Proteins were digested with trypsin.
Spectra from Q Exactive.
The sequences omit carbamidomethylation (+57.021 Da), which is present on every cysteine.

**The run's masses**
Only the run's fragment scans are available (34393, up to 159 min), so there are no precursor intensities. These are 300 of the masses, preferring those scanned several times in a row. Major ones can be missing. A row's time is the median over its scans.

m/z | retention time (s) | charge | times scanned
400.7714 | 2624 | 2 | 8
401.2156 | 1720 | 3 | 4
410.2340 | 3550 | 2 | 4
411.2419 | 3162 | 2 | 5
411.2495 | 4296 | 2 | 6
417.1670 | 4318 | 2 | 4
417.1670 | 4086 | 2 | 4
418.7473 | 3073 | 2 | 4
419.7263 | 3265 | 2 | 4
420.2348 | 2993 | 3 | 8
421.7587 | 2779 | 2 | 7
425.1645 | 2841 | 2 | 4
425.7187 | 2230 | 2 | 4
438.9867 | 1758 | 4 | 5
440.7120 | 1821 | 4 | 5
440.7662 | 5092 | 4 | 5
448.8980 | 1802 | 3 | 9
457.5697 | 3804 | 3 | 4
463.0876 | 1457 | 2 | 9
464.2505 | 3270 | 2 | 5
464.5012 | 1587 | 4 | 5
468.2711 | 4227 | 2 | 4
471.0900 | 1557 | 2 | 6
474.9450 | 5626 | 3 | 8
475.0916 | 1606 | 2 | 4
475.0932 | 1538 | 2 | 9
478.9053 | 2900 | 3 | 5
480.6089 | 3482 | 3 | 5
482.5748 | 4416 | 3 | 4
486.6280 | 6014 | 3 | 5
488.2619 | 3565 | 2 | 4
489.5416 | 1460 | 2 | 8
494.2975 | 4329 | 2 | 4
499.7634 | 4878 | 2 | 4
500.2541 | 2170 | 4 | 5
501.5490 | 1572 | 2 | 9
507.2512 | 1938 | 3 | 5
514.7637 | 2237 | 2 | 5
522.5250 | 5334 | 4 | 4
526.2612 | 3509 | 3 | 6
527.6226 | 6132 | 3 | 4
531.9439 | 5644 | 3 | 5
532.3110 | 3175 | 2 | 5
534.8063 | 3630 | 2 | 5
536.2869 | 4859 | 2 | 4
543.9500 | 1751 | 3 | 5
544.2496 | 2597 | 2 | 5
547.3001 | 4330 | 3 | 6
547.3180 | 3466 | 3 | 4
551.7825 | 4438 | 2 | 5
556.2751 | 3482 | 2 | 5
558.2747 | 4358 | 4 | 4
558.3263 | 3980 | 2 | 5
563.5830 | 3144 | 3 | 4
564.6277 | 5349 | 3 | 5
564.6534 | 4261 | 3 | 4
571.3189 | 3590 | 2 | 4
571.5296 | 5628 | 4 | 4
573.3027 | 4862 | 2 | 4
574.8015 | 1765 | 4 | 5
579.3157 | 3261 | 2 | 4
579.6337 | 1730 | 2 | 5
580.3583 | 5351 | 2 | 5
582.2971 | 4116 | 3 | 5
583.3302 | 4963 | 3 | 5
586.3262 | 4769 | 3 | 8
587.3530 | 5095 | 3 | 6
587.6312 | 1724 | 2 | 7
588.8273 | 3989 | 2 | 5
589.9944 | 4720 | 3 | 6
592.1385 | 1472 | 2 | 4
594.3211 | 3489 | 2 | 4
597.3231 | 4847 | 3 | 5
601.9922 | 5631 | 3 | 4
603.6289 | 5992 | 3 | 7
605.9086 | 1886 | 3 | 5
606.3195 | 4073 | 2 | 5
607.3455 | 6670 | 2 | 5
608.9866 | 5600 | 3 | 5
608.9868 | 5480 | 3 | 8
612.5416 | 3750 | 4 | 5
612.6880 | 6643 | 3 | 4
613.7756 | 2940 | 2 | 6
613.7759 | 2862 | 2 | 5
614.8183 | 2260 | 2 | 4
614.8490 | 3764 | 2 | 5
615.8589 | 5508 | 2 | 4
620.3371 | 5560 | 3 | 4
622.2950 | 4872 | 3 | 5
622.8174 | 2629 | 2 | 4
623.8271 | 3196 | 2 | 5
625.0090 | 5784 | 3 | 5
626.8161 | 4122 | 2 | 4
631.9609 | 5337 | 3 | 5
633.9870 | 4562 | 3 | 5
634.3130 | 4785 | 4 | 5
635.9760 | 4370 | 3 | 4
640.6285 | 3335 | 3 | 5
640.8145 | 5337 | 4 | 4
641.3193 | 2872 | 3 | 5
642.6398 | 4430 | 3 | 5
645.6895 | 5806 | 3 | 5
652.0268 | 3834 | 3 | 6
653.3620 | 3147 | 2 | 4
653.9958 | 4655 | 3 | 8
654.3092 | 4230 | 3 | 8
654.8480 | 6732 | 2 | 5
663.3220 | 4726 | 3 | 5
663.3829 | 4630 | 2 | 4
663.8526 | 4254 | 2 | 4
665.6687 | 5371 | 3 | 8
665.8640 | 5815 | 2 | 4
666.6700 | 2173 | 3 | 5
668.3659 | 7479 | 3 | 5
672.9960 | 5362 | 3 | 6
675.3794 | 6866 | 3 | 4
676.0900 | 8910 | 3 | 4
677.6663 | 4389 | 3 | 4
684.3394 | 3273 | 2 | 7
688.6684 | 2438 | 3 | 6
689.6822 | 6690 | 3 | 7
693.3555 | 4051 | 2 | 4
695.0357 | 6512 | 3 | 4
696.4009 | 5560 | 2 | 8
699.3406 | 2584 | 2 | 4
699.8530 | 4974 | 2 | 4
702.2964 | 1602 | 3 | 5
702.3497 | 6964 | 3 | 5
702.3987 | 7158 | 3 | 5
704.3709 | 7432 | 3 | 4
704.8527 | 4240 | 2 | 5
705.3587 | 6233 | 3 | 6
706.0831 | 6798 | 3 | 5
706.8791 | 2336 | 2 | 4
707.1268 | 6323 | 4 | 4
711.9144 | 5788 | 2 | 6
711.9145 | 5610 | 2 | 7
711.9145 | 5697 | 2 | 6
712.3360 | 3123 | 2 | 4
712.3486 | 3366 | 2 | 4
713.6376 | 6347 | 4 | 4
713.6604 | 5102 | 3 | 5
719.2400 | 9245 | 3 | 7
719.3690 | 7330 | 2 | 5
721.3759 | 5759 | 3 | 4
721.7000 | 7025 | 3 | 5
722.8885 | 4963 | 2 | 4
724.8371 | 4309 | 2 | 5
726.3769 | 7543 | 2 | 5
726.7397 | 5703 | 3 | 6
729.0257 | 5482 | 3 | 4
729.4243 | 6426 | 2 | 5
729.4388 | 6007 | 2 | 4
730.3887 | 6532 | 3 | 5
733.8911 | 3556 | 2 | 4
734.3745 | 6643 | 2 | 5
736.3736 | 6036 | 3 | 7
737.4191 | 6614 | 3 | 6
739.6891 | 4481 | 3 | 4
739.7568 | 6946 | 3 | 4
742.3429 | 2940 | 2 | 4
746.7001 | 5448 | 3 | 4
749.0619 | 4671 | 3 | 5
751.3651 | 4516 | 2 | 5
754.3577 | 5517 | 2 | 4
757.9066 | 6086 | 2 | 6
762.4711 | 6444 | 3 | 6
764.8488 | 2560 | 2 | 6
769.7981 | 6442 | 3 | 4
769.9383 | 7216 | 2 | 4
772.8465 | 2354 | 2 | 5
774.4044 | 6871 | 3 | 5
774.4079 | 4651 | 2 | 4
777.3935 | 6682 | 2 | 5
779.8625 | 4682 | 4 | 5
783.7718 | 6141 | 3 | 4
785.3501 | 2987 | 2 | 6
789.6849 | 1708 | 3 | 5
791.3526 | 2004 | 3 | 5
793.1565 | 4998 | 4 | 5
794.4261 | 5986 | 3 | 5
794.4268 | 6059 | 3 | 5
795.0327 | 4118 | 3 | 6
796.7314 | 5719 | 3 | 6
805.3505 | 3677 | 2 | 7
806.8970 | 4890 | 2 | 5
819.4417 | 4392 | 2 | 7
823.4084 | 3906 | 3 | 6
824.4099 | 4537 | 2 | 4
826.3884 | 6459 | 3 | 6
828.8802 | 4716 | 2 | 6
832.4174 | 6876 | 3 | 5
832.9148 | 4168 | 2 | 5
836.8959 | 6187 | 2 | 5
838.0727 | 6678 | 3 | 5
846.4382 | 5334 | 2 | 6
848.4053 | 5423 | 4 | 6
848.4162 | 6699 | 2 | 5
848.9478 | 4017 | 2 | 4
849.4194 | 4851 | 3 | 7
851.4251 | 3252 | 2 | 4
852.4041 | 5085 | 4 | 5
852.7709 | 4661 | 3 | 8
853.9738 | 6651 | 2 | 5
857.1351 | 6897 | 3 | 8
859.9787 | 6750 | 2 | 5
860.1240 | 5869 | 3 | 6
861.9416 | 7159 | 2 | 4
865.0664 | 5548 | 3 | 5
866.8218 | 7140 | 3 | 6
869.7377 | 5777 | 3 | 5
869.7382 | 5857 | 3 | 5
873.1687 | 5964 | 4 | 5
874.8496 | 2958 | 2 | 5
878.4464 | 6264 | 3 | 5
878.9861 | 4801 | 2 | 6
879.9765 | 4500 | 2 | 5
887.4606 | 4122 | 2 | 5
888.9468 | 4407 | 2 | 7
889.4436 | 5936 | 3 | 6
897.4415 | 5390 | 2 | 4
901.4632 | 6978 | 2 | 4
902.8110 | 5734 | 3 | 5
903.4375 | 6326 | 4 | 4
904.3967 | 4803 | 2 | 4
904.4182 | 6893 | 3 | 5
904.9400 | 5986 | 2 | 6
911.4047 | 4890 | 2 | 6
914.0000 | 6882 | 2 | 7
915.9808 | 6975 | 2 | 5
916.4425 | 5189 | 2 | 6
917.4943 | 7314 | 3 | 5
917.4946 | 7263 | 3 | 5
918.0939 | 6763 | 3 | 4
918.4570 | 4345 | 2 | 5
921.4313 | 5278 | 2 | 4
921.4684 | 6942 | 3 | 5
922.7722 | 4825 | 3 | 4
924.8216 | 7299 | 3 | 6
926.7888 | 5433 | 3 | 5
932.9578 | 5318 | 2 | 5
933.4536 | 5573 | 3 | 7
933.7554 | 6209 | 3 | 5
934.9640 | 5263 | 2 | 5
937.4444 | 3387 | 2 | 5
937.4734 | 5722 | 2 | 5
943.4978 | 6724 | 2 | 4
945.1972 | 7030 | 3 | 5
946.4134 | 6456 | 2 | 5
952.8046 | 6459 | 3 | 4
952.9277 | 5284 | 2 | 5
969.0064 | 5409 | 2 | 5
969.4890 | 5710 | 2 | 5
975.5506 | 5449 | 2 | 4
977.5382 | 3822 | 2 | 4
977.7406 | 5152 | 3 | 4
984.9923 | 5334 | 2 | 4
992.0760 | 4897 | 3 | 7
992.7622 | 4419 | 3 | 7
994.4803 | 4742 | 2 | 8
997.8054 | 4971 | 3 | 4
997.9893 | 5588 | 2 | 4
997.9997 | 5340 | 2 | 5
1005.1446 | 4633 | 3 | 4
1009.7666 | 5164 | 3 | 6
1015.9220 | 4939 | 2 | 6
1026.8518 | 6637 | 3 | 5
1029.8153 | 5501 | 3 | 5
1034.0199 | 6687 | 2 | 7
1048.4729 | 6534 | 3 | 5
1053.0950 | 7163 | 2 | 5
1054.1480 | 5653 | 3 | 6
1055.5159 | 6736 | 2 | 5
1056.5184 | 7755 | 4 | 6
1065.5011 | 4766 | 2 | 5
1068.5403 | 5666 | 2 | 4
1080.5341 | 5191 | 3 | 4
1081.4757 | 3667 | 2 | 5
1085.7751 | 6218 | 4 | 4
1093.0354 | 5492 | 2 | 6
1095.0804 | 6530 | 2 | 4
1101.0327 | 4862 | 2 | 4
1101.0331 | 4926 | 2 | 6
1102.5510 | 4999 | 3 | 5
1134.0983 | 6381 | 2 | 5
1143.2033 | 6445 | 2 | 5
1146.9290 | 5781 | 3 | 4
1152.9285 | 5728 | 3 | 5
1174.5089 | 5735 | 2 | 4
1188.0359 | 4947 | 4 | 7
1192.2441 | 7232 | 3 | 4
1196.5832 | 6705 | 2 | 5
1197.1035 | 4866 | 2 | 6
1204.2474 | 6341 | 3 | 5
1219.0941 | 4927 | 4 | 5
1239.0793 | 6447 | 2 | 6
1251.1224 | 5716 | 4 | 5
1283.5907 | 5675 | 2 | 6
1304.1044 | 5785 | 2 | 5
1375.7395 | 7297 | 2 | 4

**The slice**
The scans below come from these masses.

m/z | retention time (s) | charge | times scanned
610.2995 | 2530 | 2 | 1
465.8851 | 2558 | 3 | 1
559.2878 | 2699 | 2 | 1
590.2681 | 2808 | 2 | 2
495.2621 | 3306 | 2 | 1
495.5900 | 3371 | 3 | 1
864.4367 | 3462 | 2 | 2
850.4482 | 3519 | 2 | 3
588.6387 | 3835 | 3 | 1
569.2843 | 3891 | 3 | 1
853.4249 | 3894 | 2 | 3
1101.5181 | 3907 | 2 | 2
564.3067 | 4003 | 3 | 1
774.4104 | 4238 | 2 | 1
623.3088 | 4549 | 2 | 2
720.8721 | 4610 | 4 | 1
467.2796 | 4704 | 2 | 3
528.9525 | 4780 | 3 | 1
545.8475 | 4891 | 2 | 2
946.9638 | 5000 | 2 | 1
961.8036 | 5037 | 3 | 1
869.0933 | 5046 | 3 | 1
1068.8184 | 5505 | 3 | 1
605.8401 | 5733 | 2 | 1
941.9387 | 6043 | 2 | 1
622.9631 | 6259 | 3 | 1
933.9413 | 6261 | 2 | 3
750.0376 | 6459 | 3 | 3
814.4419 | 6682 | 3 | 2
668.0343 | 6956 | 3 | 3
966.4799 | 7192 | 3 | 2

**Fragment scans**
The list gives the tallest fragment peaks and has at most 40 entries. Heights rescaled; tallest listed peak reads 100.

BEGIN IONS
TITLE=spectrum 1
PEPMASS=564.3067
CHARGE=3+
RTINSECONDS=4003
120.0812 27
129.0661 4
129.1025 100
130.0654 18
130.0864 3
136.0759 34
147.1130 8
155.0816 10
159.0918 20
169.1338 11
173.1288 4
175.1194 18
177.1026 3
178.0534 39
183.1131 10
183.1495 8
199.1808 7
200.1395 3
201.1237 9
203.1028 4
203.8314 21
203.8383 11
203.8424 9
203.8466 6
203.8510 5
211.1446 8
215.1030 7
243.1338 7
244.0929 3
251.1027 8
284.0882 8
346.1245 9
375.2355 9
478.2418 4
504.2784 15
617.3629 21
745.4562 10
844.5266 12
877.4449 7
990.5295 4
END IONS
Peptide call: MKTEDLEVKLESLR (confidence 90%)
Peak identities:
175.1194  y1
375.2355  y3
504.2784  y4
617.3629  y5
745.4562  y6
844.5266  y7

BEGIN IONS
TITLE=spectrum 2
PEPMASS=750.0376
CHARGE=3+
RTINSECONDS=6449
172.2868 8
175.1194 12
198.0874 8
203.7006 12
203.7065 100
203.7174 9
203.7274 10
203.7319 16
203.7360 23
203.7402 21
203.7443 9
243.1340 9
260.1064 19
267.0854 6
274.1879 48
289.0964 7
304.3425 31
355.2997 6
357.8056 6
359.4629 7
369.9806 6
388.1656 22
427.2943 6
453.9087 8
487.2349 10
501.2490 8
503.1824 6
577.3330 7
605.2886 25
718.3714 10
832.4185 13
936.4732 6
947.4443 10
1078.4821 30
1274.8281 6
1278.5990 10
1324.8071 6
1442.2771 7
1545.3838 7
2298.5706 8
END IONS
Peptide call: VCQVLELQSLMDNLSEDVR (confidence 99%)
Peak identities:
175.1194  y1
260.1064  b2
274.1879  y2
388.1656  b3
487.2349  b4
501.2490  int. CQVL
605.2886  y5
718.3714  y6
832.4185  y7
947.4443  y8
1078.4821  y9
1278.5990  y11

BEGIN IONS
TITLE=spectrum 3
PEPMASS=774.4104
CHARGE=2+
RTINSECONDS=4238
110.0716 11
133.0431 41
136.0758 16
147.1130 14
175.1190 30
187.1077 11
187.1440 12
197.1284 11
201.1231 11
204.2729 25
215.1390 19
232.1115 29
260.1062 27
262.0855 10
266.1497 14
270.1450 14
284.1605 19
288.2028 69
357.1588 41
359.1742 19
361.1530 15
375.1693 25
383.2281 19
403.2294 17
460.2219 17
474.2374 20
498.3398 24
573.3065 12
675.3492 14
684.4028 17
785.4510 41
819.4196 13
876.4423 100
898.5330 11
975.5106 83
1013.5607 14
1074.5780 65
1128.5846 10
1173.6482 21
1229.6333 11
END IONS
Peptide call: LTCVVVGTVTDDLR (confidence 99%)
Peak identities:
133.0431  imm(C(cam))
175.1190  y1
187.1440  a2
197.1284  b2-H2O
201.1231  int. TV
215.1390  b2
232.1115  int. CV-CO
260.1062  int. CV
262.0855  int. TC
288.2028  y2
357.1588  b3-H2O
359.1742  int. CVV
361.1530  int. TCV
375.1693  b3
403.2294  y3
460.2219  int. TCVV
474.2374  b4
573.3065  b5
819.4196  y7
876.4423  y8
975.5106  y9
1074.5780  y10
1173.6482  y11

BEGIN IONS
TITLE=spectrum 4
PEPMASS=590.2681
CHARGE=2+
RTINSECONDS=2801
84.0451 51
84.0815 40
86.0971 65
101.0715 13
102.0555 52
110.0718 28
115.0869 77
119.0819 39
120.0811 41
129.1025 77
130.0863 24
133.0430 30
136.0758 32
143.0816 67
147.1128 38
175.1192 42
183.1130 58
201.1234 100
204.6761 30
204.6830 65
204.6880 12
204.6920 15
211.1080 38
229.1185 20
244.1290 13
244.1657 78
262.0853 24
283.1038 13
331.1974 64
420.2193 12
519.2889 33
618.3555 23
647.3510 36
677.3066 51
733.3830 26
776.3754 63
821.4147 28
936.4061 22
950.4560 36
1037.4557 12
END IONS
Peptide call: AATCVCWSPK (confidence 99%)
Peak identities:
84.0815  imm(K-NH3)
115.0869  a2
129.1025  y1-H2O
130.0863  y1-NH3
133.0430  imm(C(cam))
143.0816  b2
147.1128  y1
244.1290  b3
244.1657  y2
331.1974  y3
677.3066  y5
776.3754  y6
936.4061  y7
1037.4557  y8

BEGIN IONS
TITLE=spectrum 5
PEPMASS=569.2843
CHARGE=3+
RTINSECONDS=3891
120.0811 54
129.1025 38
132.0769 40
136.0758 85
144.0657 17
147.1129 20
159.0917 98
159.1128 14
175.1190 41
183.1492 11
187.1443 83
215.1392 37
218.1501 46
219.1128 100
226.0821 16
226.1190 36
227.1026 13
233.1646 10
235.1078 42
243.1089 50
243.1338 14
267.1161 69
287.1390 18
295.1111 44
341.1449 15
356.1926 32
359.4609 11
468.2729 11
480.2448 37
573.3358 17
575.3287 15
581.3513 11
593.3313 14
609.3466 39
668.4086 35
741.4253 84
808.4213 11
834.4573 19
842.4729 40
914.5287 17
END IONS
Peptide call: NQLTTNPENTIFDAK (confidence 99%)
Peak identities:
120.0811  imm(F)
129.1025  y1-H2O
147.1129  y1
218.1501  y2
226.0821  b2-NH3
243.1089  b2
341.1449  int. NPE
356.1926  b3
480.2448  y4
593.3313  y5
808.4213  y7

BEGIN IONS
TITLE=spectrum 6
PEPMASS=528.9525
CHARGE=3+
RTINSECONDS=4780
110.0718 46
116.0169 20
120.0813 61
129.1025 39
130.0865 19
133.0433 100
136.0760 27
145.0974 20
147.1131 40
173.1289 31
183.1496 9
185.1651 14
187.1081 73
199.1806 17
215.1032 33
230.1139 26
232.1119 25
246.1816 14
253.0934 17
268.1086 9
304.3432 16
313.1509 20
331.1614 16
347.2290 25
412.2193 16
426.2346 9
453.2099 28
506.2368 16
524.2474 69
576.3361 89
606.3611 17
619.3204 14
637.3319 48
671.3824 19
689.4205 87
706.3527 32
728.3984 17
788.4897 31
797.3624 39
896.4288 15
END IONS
Peptide call: SLHDALCVLTQTVK (confidence 99%)
Peak identities:
110.0718  imm(H)
129.1025  y1-H2O
130.0865  y1-NH3
133.0433  imm(C(cam))
147.1131  y1
173.1289  a2
230.1139  int. TQ
246.1816  y2
253.0934  int. HD
313.1509  int. TQT-H2O
331.1614  int. TQT
347.2290  y3
453.2099  b4
506.2368  b5-H2O
524.2474  b5
576.3361  y5
619.3204  b6-H2O
637.3319  b6
689.4205  y6
788.4897  y7
797.3624  b7
896.4288  b8

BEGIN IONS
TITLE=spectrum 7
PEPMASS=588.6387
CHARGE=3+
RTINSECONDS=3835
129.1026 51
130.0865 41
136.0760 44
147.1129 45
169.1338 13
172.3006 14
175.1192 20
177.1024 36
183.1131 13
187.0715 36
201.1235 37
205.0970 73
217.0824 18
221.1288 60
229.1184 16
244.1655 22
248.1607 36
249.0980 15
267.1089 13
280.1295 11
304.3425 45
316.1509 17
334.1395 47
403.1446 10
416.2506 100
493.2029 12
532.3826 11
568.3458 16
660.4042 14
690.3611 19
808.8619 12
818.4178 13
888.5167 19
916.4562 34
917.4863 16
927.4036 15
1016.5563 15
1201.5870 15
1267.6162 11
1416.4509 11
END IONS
Peptide call: FGEVTDVVVMRDPATK (confidence 99%)
Peak identities:
129.1026  y1-H2O
130.0865  y1-NH3
147.1129  y1
177.1024  a2
205.0970  b2
248.1607  y2
316.1509  int. VTD
334.1395  b3
416.2506  y4
818.4178  y7
917.4863  y8
1016.5563  y9

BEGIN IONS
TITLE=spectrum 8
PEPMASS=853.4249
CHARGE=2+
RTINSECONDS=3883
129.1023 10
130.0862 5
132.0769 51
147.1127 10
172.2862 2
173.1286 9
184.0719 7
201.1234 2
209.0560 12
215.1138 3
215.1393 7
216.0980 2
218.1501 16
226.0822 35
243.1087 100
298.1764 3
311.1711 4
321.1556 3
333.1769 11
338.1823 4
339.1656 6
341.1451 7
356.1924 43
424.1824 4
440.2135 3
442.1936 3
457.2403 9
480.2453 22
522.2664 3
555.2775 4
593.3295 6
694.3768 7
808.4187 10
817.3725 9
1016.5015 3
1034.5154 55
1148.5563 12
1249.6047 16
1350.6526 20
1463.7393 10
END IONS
The same neutral mass as scan 5, in a different charge state and at about the same time. The peaks in common include that scan's b2, b3, y1, y2, y4, y5 and y7.
Peptide call: NQLTTNPENTIFDAK (confidence 99%)
Peak identities:
129.1023  y1-H2O
130.0862  y1-NH3
147.1127  y1
201.1234  y2-NH3
215.1138  a2
215.1393  int. LT
216.0980  int. TN
218.1501  y2
226.0822  b2-NH3
243.1087  b2
333.1769  y3
338.1823  b3-H2O
339.1656  b3-NH3
341.1451  int. NPE
356.1924  b3
440.2135  b4-NH3
442.1936  int. TNPE
457.2403  b4
480.2453  y4
555.2775  int. PENTI
593.3295  y5
694.3768  y6
808.4187  y7
1016.5015  y9-H2O
1034.5154  y9
1148.5563  y10
1249.6047  y11
1350.6526  y12
1463.7393  y13

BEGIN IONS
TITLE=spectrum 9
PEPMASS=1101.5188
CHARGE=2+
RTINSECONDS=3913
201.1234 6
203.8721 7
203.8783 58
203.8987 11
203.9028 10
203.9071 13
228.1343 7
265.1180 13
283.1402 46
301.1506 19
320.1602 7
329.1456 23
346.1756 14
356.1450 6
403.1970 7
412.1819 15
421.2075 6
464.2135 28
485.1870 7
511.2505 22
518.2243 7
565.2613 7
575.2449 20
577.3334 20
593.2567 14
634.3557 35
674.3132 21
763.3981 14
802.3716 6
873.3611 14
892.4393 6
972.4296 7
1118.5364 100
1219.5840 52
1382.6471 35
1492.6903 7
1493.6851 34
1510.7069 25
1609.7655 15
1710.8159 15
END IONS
Peptide call: GDGVYTVQYTPEEEGPYAVK (confidence 99%)
Peak identities:
201.1234  int. TV
228.1343  int. VQ
265.1180  int. YT
301.1506  a4
320.1602  int. GVY
329.1456  b4
356.1450  int. PEE
421.2075  int. GVYT
485.1870  int. PEEE
565.2613  a6
575.2449  b6-H2O
577.3334  y5
593.2567  b6
634.3557  y6
674.3132  b7-H2O
763.3981  y7
802.3716  b8-H2O
892.4393  y8
1118.5364  y10
1219.5840  y11
1382.6471  y12
1492.6903  y13-H2O
1493.6851  y13-NH3
1510.7069  y13
1609.7655  y14
1710.8159  y15

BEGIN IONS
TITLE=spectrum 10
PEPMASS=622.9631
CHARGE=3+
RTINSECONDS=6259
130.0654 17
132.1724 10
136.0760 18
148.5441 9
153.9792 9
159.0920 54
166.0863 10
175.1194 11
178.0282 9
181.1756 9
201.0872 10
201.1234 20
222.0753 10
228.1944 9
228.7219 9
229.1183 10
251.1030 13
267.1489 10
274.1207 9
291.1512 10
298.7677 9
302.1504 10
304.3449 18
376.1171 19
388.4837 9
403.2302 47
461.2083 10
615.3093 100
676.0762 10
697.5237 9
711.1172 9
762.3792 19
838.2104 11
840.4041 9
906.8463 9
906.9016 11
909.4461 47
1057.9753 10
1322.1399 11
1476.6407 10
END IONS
Peptide call: MEDLPSWVFFPDVER (confidence 90%)
Peak identities:
159.0920  imm(W)
175.1194  y1
201.1234  int. DL-CO
229.1183  int. DL
274.1207  int. SW
376.1171  b3
403.2302  y3
615.3093  y5
762.3792  y6
909.4461  y7

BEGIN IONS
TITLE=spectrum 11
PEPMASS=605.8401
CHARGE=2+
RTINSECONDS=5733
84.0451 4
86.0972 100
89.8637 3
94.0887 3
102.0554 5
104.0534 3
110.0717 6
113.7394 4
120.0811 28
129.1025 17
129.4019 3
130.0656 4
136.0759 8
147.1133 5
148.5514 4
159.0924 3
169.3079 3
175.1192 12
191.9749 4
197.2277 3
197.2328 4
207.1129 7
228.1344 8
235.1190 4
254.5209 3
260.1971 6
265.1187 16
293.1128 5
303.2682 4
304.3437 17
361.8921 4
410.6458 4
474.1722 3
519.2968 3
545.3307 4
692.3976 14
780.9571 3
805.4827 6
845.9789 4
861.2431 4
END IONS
Peptide call: EYLLFADVLK (confidence 99%)
Peak identities:
84.0451  imm(E-H2O)
86.0972  imm(L/I)
102.0554  a1
120.0811  imm(F)
129.1025  y1-H2O
136.0759  imm(Y)
147.1133  y1
260.1971  y2
265.1187  a2
293.1128  b2
545.3307  y5
692.3976  y6
805.4827  y7

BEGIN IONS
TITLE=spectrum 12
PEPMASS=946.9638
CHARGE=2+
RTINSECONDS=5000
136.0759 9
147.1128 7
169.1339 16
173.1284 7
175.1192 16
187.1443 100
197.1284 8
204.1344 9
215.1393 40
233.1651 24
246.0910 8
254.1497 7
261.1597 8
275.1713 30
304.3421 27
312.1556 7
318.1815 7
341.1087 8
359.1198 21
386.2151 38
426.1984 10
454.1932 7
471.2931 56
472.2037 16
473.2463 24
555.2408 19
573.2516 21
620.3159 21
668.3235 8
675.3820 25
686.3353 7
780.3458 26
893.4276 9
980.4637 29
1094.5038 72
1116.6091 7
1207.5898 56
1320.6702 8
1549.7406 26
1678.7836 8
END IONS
Peptide call: TLEGGDIINSLCFSPNR (confidence 99%)
Peak identities:
175.1192  y1
187.1443  a2
197.1284  b2-H2O
215.1393  b2
359.1198  int. EGGD
386.2151  y3
473.2463  y4
555.2408  b6-H2O
573.2516  b6
620.3159  y5
668.3235  b7-H2O
686.3353  b7
780.3458  y6
893.4276  y7
980.4637  y8
1094.5038  y9
1207.5898  y10
1320.6702  y11
1549.7406  y14
1678.7836  y15

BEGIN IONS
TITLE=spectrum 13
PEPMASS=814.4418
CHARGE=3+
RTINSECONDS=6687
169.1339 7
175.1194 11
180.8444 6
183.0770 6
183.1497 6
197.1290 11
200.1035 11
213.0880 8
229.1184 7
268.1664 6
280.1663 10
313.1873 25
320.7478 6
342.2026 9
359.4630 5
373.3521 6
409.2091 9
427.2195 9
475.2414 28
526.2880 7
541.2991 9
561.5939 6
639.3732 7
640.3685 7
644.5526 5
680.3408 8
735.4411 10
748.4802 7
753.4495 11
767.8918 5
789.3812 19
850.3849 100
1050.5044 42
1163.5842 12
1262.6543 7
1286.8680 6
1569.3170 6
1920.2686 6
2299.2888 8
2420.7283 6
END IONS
Peptide call: QALLDLVPVTEVLSIPYDYHR (confidence 99%)
Peak identities:
169.1339  int. VP-CO
175.1194  y1
183.0770  b2-NH3
197.1290  int. VP
200.1035  b2
229.1184  int. LD
313.1873  b3
342.2026  int. LLD
427.2195  int. PVTE
475.2414  y3
526.2880  int. PVTEV
541.2991  b5
639.3732  int. PVTEVL
735.4411  b7-H2O
753.4495  b7
850.3849  y6
1050.5044  y8
1163.5842  y9
1262.6543  y10

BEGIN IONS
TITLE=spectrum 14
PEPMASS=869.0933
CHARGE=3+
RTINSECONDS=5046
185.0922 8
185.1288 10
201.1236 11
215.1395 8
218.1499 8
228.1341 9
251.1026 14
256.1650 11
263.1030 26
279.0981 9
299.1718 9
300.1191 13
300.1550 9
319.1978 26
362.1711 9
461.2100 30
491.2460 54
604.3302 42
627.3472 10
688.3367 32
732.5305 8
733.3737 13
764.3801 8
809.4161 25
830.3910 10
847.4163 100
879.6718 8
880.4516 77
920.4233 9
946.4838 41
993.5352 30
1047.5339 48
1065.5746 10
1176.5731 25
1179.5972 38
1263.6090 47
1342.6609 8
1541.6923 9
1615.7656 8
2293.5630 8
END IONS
Peptide call: KHETLEAAIADYSETVNELGDTAK (confidence 99%)
Peak identities:
185.1288  int. AI
201.1236  y2-NH3
215.1395  int. TL
218.1499  y2
251.1026  int. YS
256.1650  int. AAI
279.0981  int. DY
300.1550  int. IAD
319.1978  y3
491.2460  y5
604.3302  y6
733.3737  y7
809.4161  b7
830.3910  b15^2
847.4163  y8
880.4516  b8
946.4838  y9
993.5352  b9
1047.5339  y10
1176.5731  y11
1179.5972  b11
1263.6090  y12
1342.6609  b12
1541.6923  y14

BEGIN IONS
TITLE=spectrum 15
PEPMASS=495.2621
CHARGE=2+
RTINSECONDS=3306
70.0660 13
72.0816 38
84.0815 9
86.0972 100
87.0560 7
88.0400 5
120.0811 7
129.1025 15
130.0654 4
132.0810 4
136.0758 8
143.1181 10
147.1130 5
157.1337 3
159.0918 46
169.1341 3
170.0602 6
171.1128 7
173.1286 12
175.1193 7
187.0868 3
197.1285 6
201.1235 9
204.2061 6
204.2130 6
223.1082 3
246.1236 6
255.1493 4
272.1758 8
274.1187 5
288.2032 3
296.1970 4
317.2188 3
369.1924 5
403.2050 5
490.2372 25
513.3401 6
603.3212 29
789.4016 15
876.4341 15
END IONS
Peptide call: ISWLSNNR (confidence 99%)
Peak identities:
86.0972  imm(L/I)
87.0560  imm(N)
159.0918  imm(W)
173.1286  a2
175.1193  y1
201.1235  b2
246.1236  int. SW-CO
274.1187  int. SW
369.1924  b3-H2O
403.2050  y3
490.2372  y4
603.3212  y5
789.4016  y6
876.4341  y7

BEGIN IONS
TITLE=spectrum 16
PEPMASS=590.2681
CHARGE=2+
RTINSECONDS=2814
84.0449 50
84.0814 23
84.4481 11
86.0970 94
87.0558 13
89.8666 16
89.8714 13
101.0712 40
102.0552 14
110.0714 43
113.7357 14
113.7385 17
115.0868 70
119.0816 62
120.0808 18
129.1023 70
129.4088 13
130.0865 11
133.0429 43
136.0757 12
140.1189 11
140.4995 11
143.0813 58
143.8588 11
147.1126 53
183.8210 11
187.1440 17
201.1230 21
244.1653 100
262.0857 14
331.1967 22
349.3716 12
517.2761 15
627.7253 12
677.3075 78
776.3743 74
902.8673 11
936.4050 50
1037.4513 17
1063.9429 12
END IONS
The same precursor as scan 4 and at about the same time. The peaks in common include that scan's b2, y1, y2, y3, y5, y6, y7 and y8.
Peptide call: AATCVCWSPK (confidence 99%)
Peak identities:
84.0814  imm(K-NH3)
115.0868  a2
129.1023  y1-H2O
130.0865  y1-NH3
133.0429  imm(C(cam))
143.0813  b2
147.1126  y1
244.1653  y2
262.0857  int. TC
331.1967  y3
517.2761  y4
677.3075  y5
776.3743  y6
936.4050  y7
1037.4513  y8

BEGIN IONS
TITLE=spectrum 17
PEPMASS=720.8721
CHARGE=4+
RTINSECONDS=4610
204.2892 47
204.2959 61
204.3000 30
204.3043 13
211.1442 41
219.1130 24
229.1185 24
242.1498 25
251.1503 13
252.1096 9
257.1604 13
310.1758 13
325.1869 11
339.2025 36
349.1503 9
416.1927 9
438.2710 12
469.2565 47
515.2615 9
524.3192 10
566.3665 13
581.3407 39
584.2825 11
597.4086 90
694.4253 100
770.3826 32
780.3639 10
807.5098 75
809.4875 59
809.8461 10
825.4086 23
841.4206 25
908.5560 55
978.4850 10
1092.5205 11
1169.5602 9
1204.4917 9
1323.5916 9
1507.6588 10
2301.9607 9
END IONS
Peptide call: AGKPVAGIIVEPIQGEGGDNHASVDFFR (confidence 90%)
Peak identities:
211.1442  int. PI
229.1185  int. VE
242.1498  int. IQ
252.1096  int. NH
257.1604  b3
325.1869  int. PVAG
339.2025  b8-NH3^2
438.2710  int. PVAGI
469.2565  y3
524.3192  b6
581.3407  b7
584.2825  y4
694.4253  b8
770.3826  y6
807.5098  b9
809.8461  y15-NH3^2
841.4206  y7
978.4850  y8
1092.5205  y9
1507.6588  y14

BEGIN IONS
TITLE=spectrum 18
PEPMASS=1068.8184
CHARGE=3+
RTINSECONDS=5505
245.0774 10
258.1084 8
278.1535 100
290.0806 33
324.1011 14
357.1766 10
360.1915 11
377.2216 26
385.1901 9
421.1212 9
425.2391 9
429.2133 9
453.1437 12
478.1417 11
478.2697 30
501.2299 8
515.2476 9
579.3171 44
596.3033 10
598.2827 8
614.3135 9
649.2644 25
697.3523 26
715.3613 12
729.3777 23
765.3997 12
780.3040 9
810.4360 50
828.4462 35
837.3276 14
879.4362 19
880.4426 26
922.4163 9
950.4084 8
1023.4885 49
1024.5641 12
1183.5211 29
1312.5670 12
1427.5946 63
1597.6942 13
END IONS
Peptide call: LTLGSQEVPVYCEMGIDECGSGGWTTVMK (confidence 99%)
Peak identities:
245.0774  int. DE
258.1084  int. QE
278.1535  y2
290.0806  int. CE
324.1011  int. YC
357.1766  int. QEV
360.1915  y3-NH3
377.2216  y3
421.1212  int. CEM
425.2391  int. EVPV
453.1437  int. YCE
478.1417  int. CEMG
478.2697  y4
579.3171  y5
649.2644  int. PVYCE
729.3777  b7
765.3997  y6
780.3040  int. PVYCEM
810.4360  b8-H2O
828.4462  b8
879.4362  y8
1023.4885  y10
1024.5641  b10
1183.5211  y11
1312.5670  y12
1427.5946  y13
1597.6942  y15

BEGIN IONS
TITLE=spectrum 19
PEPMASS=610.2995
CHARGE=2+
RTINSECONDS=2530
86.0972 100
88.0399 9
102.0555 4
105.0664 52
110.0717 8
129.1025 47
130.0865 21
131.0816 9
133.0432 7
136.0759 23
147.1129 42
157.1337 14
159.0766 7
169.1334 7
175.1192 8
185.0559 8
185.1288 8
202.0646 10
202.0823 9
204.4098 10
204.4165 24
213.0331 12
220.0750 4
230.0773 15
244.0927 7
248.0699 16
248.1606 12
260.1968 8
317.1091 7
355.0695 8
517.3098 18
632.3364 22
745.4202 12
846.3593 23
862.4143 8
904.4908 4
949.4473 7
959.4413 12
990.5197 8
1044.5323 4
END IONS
Peptide call: DNSGTIDAGTLR (confidence 99%)
Peak identities:
86.0972  imm(L/I)
88.0399  a1
175.1192  y1
202.0823  a2
230.0773  b2
244.0927  int. DAG
317.1091  b3
517.3098  y5
632.3364  y6
745.4202  y7
990.5197  y10

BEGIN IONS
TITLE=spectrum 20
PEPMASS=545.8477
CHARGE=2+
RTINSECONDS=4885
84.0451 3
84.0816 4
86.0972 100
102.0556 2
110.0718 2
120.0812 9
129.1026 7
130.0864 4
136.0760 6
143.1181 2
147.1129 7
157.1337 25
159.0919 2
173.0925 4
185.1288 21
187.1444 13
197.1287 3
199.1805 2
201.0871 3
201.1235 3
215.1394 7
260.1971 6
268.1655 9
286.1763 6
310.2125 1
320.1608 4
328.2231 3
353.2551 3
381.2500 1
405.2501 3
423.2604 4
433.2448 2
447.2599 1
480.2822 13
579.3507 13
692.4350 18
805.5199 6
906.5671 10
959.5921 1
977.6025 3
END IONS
Peptide call: IATLLVGYLK (confidence 99%)
Peak identities:
84.0816  imm(K-NH3)
86.0972  imm(L/I)
129.1026  y1-H2O
130.0864  y1-NH3
136.0760  imm(Y)
147.1129  y1
157.1337  a2
173.0925  int. AT
185.1288  b2
187.1444  int. TL-CO
197.1287  int. TL-H2O
215.1394  int. TL
260.1971  y2
268.1655  b3-H2O
286.1763  b3
310.2125  int. TLL-H2O
320.1608  int. VGY
328.2231  int. TLL
381.2500  b4-H2O
405.2501  y3-H2O
423.2604  y3
433.2448  int. LVGY
480.2822  y4
579.3507  y5
692.4350  y6
805.5199  y7
906.5671  y8
959.5921  y9-H2O
977.6025  y9

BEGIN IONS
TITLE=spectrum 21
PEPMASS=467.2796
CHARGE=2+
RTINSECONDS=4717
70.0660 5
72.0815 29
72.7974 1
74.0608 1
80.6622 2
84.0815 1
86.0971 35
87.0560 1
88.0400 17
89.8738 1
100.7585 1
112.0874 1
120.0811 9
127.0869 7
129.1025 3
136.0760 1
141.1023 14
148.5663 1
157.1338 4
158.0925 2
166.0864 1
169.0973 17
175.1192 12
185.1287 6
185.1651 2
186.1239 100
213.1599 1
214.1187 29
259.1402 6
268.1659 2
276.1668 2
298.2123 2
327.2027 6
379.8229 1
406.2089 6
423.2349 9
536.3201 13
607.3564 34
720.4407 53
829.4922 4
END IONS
Peptide call: no confident match

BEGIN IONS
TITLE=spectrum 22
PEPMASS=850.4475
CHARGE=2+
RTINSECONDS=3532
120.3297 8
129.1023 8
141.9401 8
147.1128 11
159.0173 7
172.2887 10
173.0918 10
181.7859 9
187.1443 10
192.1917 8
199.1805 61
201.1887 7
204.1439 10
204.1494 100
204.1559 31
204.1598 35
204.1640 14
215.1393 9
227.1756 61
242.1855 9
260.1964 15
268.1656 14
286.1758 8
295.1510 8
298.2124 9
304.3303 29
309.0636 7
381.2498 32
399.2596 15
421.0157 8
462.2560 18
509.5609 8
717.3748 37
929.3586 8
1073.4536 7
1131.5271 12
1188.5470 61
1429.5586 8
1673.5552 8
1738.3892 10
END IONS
Peptide call: LLATLGGNENPSASDIK (confidence 99%)
Peak identities:
129.1023  y1-H2O
147.1128  y1
173.0918  int. AT
187.1443  int. TL-CO
199.1805  a2
215.1393  int. TL
227.1756  b2
242.1855  y2-H2O
260.1964  y2
268.1656  int. LAT-H2O
286.1758  int. LAT
298.2124  b3
381.2498  b4-H2O
399.2596  b4
462.2560  y4
717.3748  y7
1131.5271  y11
1188.5470  y12

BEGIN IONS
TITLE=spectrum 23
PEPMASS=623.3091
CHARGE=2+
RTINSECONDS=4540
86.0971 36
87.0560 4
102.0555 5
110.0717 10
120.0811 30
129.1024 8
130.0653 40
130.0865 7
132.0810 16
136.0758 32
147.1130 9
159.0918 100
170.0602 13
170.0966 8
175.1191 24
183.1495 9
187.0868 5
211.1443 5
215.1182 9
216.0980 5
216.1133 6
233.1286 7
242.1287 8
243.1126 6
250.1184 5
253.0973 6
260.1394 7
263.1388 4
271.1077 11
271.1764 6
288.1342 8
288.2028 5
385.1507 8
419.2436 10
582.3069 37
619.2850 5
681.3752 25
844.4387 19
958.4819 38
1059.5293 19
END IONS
Peptide call: WTNYVYMIR (confidence 99%)
Peak identities:
86.0971  imm(L/I)
87.0560  imm(N)
136.0758  imm(Y)
159.0918  imm(W)
175.1191  y1
216.0980  int. TN
260.1394  a2
263.1388  int. YV
271.1764  y2-NH3
288.1342  b2
288.2028  y2
385.1507  b3-NH3
419.2436  y3
582.3069  y4
681.3752  y5
844.4387  y6
958.4819  y7
1059.5293  y8

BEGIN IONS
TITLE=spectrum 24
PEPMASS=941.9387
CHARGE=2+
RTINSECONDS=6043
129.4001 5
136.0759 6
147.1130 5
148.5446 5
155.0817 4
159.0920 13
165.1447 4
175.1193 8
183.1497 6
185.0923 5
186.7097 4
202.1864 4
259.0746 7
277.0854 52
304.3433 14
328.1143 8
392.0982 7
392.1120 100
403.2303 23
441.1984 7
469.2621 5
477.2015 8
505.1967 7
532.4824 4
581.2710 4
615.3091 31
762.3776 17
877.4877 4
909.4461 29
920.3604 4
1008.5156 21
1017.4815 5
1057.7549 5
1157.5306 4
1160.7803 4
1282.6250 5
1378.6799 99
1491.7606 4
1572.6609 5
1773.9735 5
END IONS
Compared with scan 10, the neutral mass is about 16.00 Da heavier. The peaks in common include scan 10's y1, y3, y5, y6 and y7. Shifted by that mass: scan 10's b3 to 392.1120.
Peptide call: M(ox)EDLPSWVFFPDVER (confidence 99%)
Peak identities:
159.0920  imm(W)
175.1193  y1
185.0923  int. PS
259.0746  b2-H2O
277.0854  b2
328.1143  b3-CH4SO
392.1120  b3
403.2303  y3
441.1984  b4-CH4SO
477.2015  a4
505.1967  b4
615.3091  y5
762.3776  y6
909.4461  y7
1008.5156  y8
1378.6799  y11
1491.7606  y12

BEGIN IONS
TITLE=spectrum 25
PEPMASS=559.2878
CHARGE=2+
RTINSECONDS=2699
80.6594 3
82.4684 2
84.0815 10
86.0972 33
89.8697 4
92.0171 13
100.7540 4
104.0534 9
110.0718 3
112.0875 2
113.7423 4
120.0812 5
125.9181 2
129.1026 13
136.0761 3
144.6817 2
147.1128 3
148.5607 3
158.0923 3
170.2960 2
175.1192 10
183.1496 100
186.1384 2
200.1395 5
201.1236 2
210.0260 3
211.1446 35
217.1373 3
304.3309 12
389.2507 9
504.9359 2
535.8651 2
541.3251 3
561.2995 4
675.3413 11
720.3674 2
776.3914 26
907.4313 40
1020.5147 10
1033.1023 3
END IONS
Peptide call: PIMTNGDLTR (confidence 99%)
Peak identities:
86.0972  imm(L/I)
104.0534  imm(M)
112.0875  imm(R-NH3)
158.0923  y1-NH3
175.1192  y1
183.1496  a2
211.1446  b2
389.2507  y3
561.2995  y5
675.3413  y6
776.3914  y7
907.4313  y8
1020.5147  y9

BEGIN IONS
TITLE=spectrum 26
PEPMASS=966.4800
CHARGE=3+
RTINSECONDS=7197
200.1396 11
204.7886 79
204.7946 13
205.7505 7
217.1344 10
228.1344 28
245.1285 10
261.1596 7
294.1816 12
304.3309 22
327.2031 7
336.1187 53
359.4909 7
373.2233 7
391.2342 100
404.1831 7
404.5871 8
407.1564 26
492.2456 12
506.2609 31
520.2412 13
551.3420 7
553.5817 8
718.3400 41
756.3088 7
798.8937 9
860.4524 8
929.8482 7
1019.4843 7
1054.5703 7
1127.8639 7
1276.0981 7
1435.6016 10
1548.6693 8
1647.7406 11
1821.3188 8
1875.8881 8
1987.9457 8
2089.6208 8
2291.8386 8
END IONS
Peptide call: GYDALLNIVLDNTTEYLRDPDDPFK (confidence 90%)
Peak identities:
200.1396  int. LN-CO
217.1344  int. PF-CO
228.1344  int. LN
245.1285  int. PF
294.1816  y2
327.2031  int. NIV
336.1187  b3
373.2233  y3-H2O
391.2342  y3
407.1564  b4
492.2456  a5
506.2609  y4
520.2412  b5
718.3400  y6
860.4524  b8
1019.4843  y17^2

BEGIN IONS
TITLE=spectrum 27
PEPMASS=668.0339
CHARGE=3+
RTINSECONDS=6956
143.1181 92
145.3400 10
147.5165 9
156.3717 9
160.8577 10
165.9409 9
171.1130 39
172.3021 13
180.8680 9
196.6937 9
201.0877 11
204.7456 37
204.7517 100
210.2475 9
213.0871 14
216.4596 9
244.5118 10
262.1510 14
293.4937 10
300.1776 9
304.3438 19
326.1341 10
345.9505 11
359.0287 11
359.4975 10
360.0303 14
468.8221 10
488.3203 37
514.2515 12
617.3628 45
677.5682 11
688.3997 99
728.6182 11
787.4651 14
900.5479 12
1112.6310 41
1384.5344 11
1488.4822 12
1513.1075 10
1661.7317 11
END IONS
Peptide call: GLEDVTKFPDLVAELLSR (confidence 99%)
Peak identities:
143.1181  a2
171.1130  b2
201.0877  int. AE
213.0871  int. PD
262.1510  y2
300.1776  y5-H2O^2
488.3203  y4
514.2515  b5
617.3628  y5
688.3997  y6
787.4651  y7
900.5479  y8
1112.6310  y10

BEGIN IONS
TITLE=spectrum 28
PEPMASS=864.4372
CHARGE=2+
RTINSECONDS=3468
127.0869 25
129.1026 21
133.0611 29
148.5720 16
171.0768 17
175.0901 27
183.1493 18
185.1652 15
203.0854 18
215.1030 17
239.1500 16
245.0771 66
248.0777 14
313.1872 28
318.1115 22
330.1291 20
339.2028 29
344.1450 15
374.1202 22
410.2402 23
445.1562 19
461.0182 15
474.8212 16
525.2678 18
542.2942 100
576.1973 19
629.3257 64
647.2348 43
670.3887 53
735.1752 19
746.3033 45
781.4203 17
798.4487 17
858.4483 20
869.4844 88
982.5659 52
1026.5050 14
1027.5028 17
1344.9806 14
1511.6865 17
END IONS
Peptide call: AMDEEAVIAQKPLQAN (confidence 99%)
Peak identities:
133.0611  y1
175.0901  a2
203.0854  b2
245.0771  int. DE
313.1872  int. IAQ
318.1115  b3
330.1291  int. EEA
339.2028  int. PLQ
374.1202  int. DEE
410.2402  int. PLQA
445.1562  int. DEEA
525.2678  y5-NH3
542.2942  y5
576.1973  b5
647.2348  b6
670.3887  y6
746.3033  b7
781.4203  y7-NH3
798.4487  y7
869.4844  y8
982.5659  y9

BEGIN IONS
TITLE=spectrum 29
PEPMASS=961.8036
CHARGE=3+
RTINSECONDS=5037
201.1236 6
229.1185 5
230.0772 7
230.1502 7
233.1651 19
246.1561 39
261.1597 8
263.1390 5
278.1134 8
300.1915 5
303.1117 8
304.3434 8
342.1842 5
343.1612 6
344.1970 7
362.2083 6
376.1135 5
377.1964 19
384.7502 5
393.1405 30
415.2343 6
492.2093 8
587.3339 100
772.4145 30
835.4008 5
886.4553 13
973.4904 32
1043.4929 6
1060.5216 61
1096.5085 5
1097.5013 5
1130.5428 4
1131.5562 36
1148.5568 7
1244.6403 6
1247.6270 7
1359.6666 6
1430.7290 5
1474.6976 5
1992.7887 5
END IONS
Peptide call: LFTANTDANSIVYNDLASSNGQPLMAR (confidence 99%)
Peak identities:
201.1236  int. SI
229.1185  int. DL
230.0772  int. ND
233.1651  a2
246.1561  y2
261.1597  b2
263.1390  int. VY
278.1134  int. YN
300.1915  int. SIV
342.1842  int. PLM
343.1612  int. NDL
344.1970  b3-H2O
362.2083  b3
377.1964  y3
393.1405  int. YND
415.2343  b4-H2O
492.2093  int. VYND
587.3339  y5
772.4145  y7
886.4553  y8
973.4904  y9
1043.4929  y10-NH3
1060.5216  y10
1130.5428  b11-H2O
1131.5562  y11
1148.5568  b11
1244.6403  y12
1247.6270  b12
1359.6666  y13

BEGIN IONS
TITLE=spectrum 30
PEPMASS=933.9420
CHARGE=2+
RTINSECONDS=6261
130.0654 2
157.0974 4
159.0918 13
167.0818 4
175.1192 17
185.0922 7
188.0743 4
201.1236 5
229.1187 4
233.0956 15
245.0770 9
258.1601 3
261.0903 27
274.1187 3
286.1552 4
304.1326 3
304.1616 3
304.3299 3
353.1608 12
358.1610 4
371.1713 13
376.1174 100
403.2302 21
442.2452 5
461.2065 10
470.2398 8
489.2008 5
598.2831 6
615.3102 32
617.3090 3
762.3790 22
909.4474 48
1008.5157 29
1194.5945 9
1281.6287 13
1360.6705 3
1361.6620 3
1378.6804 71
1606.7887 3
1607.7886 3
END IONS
The same neutral mass as scan 10, in a different charge state and at about the same time. Shared peaks include scan 10's b3, y1, y3, y5, y6 and y7.
Peptide call: MEDLPSWVFFPDVER (confidence 99%)
Peak identities:
157.0974  int. PS-CO
159.0918  imm(W)
167.0818  int. PS-H2O
175.1192  y1
185.0922  int. PS
201.1236  int. DL-CO
229.1187  int. DL
233.0956  a2
245.0770  int. ED
258.1601  int. WV-CO
261.0903  b2
274.1187  int. SW
286.1552  int. WV
304.1616  y2
353.1608  int. PSW-H2O
358.1610  int. EDL
371.1713  int. PSW
376.1174  b3
403.2302  y3
461.2065  a4
470.2398  int. PSWV
489.2008  b4
598.2831  y5-NH3
615.3102  y5
617.3090  int. PSWVF
762.3790  y6
909.4474  y7
1008.5157  y8
1194.5945  y9
1281.6287  y10
1360.6705  y11-H2O
1361.6620  y11-NH3
1378.6804  y11
1606.7887  y13
1607.7886  y13 M+1

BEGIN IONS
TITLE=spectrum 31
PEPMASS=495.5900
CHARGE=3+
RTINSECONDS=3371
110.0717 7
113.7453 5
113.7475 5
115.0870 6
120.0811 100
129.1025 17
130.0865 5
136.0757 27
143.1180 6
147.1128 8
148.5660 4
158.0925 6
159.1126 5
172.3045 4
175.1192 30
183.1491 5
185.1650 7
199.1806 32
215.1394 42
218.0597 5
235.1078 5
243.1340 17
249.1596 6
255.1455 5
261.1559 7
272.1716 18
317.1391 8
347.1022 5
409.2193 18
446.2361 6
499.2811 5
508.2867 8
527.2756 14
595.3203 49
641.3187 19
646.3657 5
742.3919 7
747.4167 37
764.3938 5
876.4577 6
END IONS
Peptide call: RCPINTFSVYAR as its M+1 isotope (confidence 99%)
Peak identities:
120.0811  imm(F)
136.0757  imm(Y)
158.0925  y1-NH3
175.1192  y1
235.1078  int. FS
317.1391  b2
409.2193  y3
499.2811  a4
508.2867  y4
527.2756  b4
595.3203  y5
641.3187  b5
742.3919  y6

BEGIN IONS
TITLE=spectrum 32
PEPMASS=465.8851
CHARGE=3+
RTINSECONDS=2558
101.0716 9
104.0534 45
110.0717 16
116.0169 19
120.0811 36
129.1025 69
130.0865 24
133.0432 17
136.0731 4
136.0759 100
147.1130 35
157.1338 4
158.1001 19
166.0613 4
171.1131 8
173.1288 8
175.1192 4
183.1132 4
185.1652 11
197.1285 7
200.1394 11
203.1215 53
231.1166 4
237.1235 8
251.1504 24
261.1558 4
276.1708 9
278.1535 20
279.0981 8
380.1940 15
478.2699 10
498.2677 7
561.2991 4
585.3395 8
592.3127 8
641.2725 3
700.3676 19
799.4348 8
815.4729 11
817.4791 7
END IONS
Peptide call: IHETCYNSIMK (confidence 99%)
Peak identities:
104.0534  imm(M)
110.0717  imm(H)
129.1025  y1-H2O
130.0865  y1-NH3
133.0432  imm(C(cam))
136.0759  imm(Y)
147.1130  y1
251.1504  b2
278.1535  y2
380.1940  b3
478.2699  y4
592.3127  y5
641.2725  b5

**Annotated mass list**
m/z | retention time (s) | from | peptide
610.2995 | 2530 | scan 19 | DNSGTIDAGTLR
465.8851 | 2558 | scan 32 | IHETCYNSIMK
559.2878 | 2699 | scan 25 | PIMTNGDLTR
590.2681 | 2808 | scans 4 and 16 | AATCVCWSPK
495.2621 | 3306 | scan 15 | ISWLSNNR
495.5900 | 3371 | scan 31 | RCPINTFSVYAR as its M+1 isotope
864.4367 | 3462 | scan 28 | AMDEEAVIAQKPLQAN
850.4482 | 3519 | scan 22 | LLATLGGNENPSASDIK
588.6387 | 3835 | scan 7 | FGEVTDVVVMRDPATK
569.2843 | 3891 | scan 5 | NQLTTNPENTIFDAK
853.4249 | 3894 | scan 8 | NQLTTNPENTIFDAK
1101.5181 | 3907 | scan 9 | GDGVYTVQYTPEEEGPYAVK
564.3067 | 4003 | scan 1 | MKTEDLEVKLESLR
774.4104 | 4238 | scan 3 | LTCVVVGTVTDDLR
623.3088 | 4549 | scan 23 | WTNYVYMIR
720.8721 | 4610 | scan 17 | AGKPVAGIIVEPIQGEGGDNHASVDFFR
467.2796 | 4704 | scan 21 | unknown
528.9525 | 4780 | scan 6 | SLHDALCVLTQTVK
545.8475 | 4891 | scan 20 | IATLLVGYLK
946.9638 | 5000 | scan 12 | TLEGGDIINSLCFSPNR
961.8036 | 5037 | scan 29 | LFTANTDANSIVYNDLASSNGQPLMAR
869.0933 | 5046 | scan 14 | KHETLEAAIADYSETVNELGDTAK
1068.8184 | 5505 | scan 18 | LTLGSQEVPVYCEMGIDECGSGGWTTVMK
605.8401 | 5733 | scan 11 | EYLLFADVLK
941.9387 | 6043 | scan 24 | M(ox)EDLPSWVFFPDVER
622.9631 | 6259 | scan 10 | MEDLPSWVFFPDVER
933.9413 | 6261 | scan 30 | MEDLPSWVFFPDVER
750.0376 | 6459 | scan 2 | VCQVLELQSLMDNLSEDVR
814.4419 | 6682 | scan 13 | QALLDLVPVTEVLSIPYDYHR
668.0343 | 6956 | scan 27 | GLEDVTKFPDLVAELLSR
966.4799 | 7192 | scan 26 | GYDALLNIVLDNTTEYLRDPDDPFK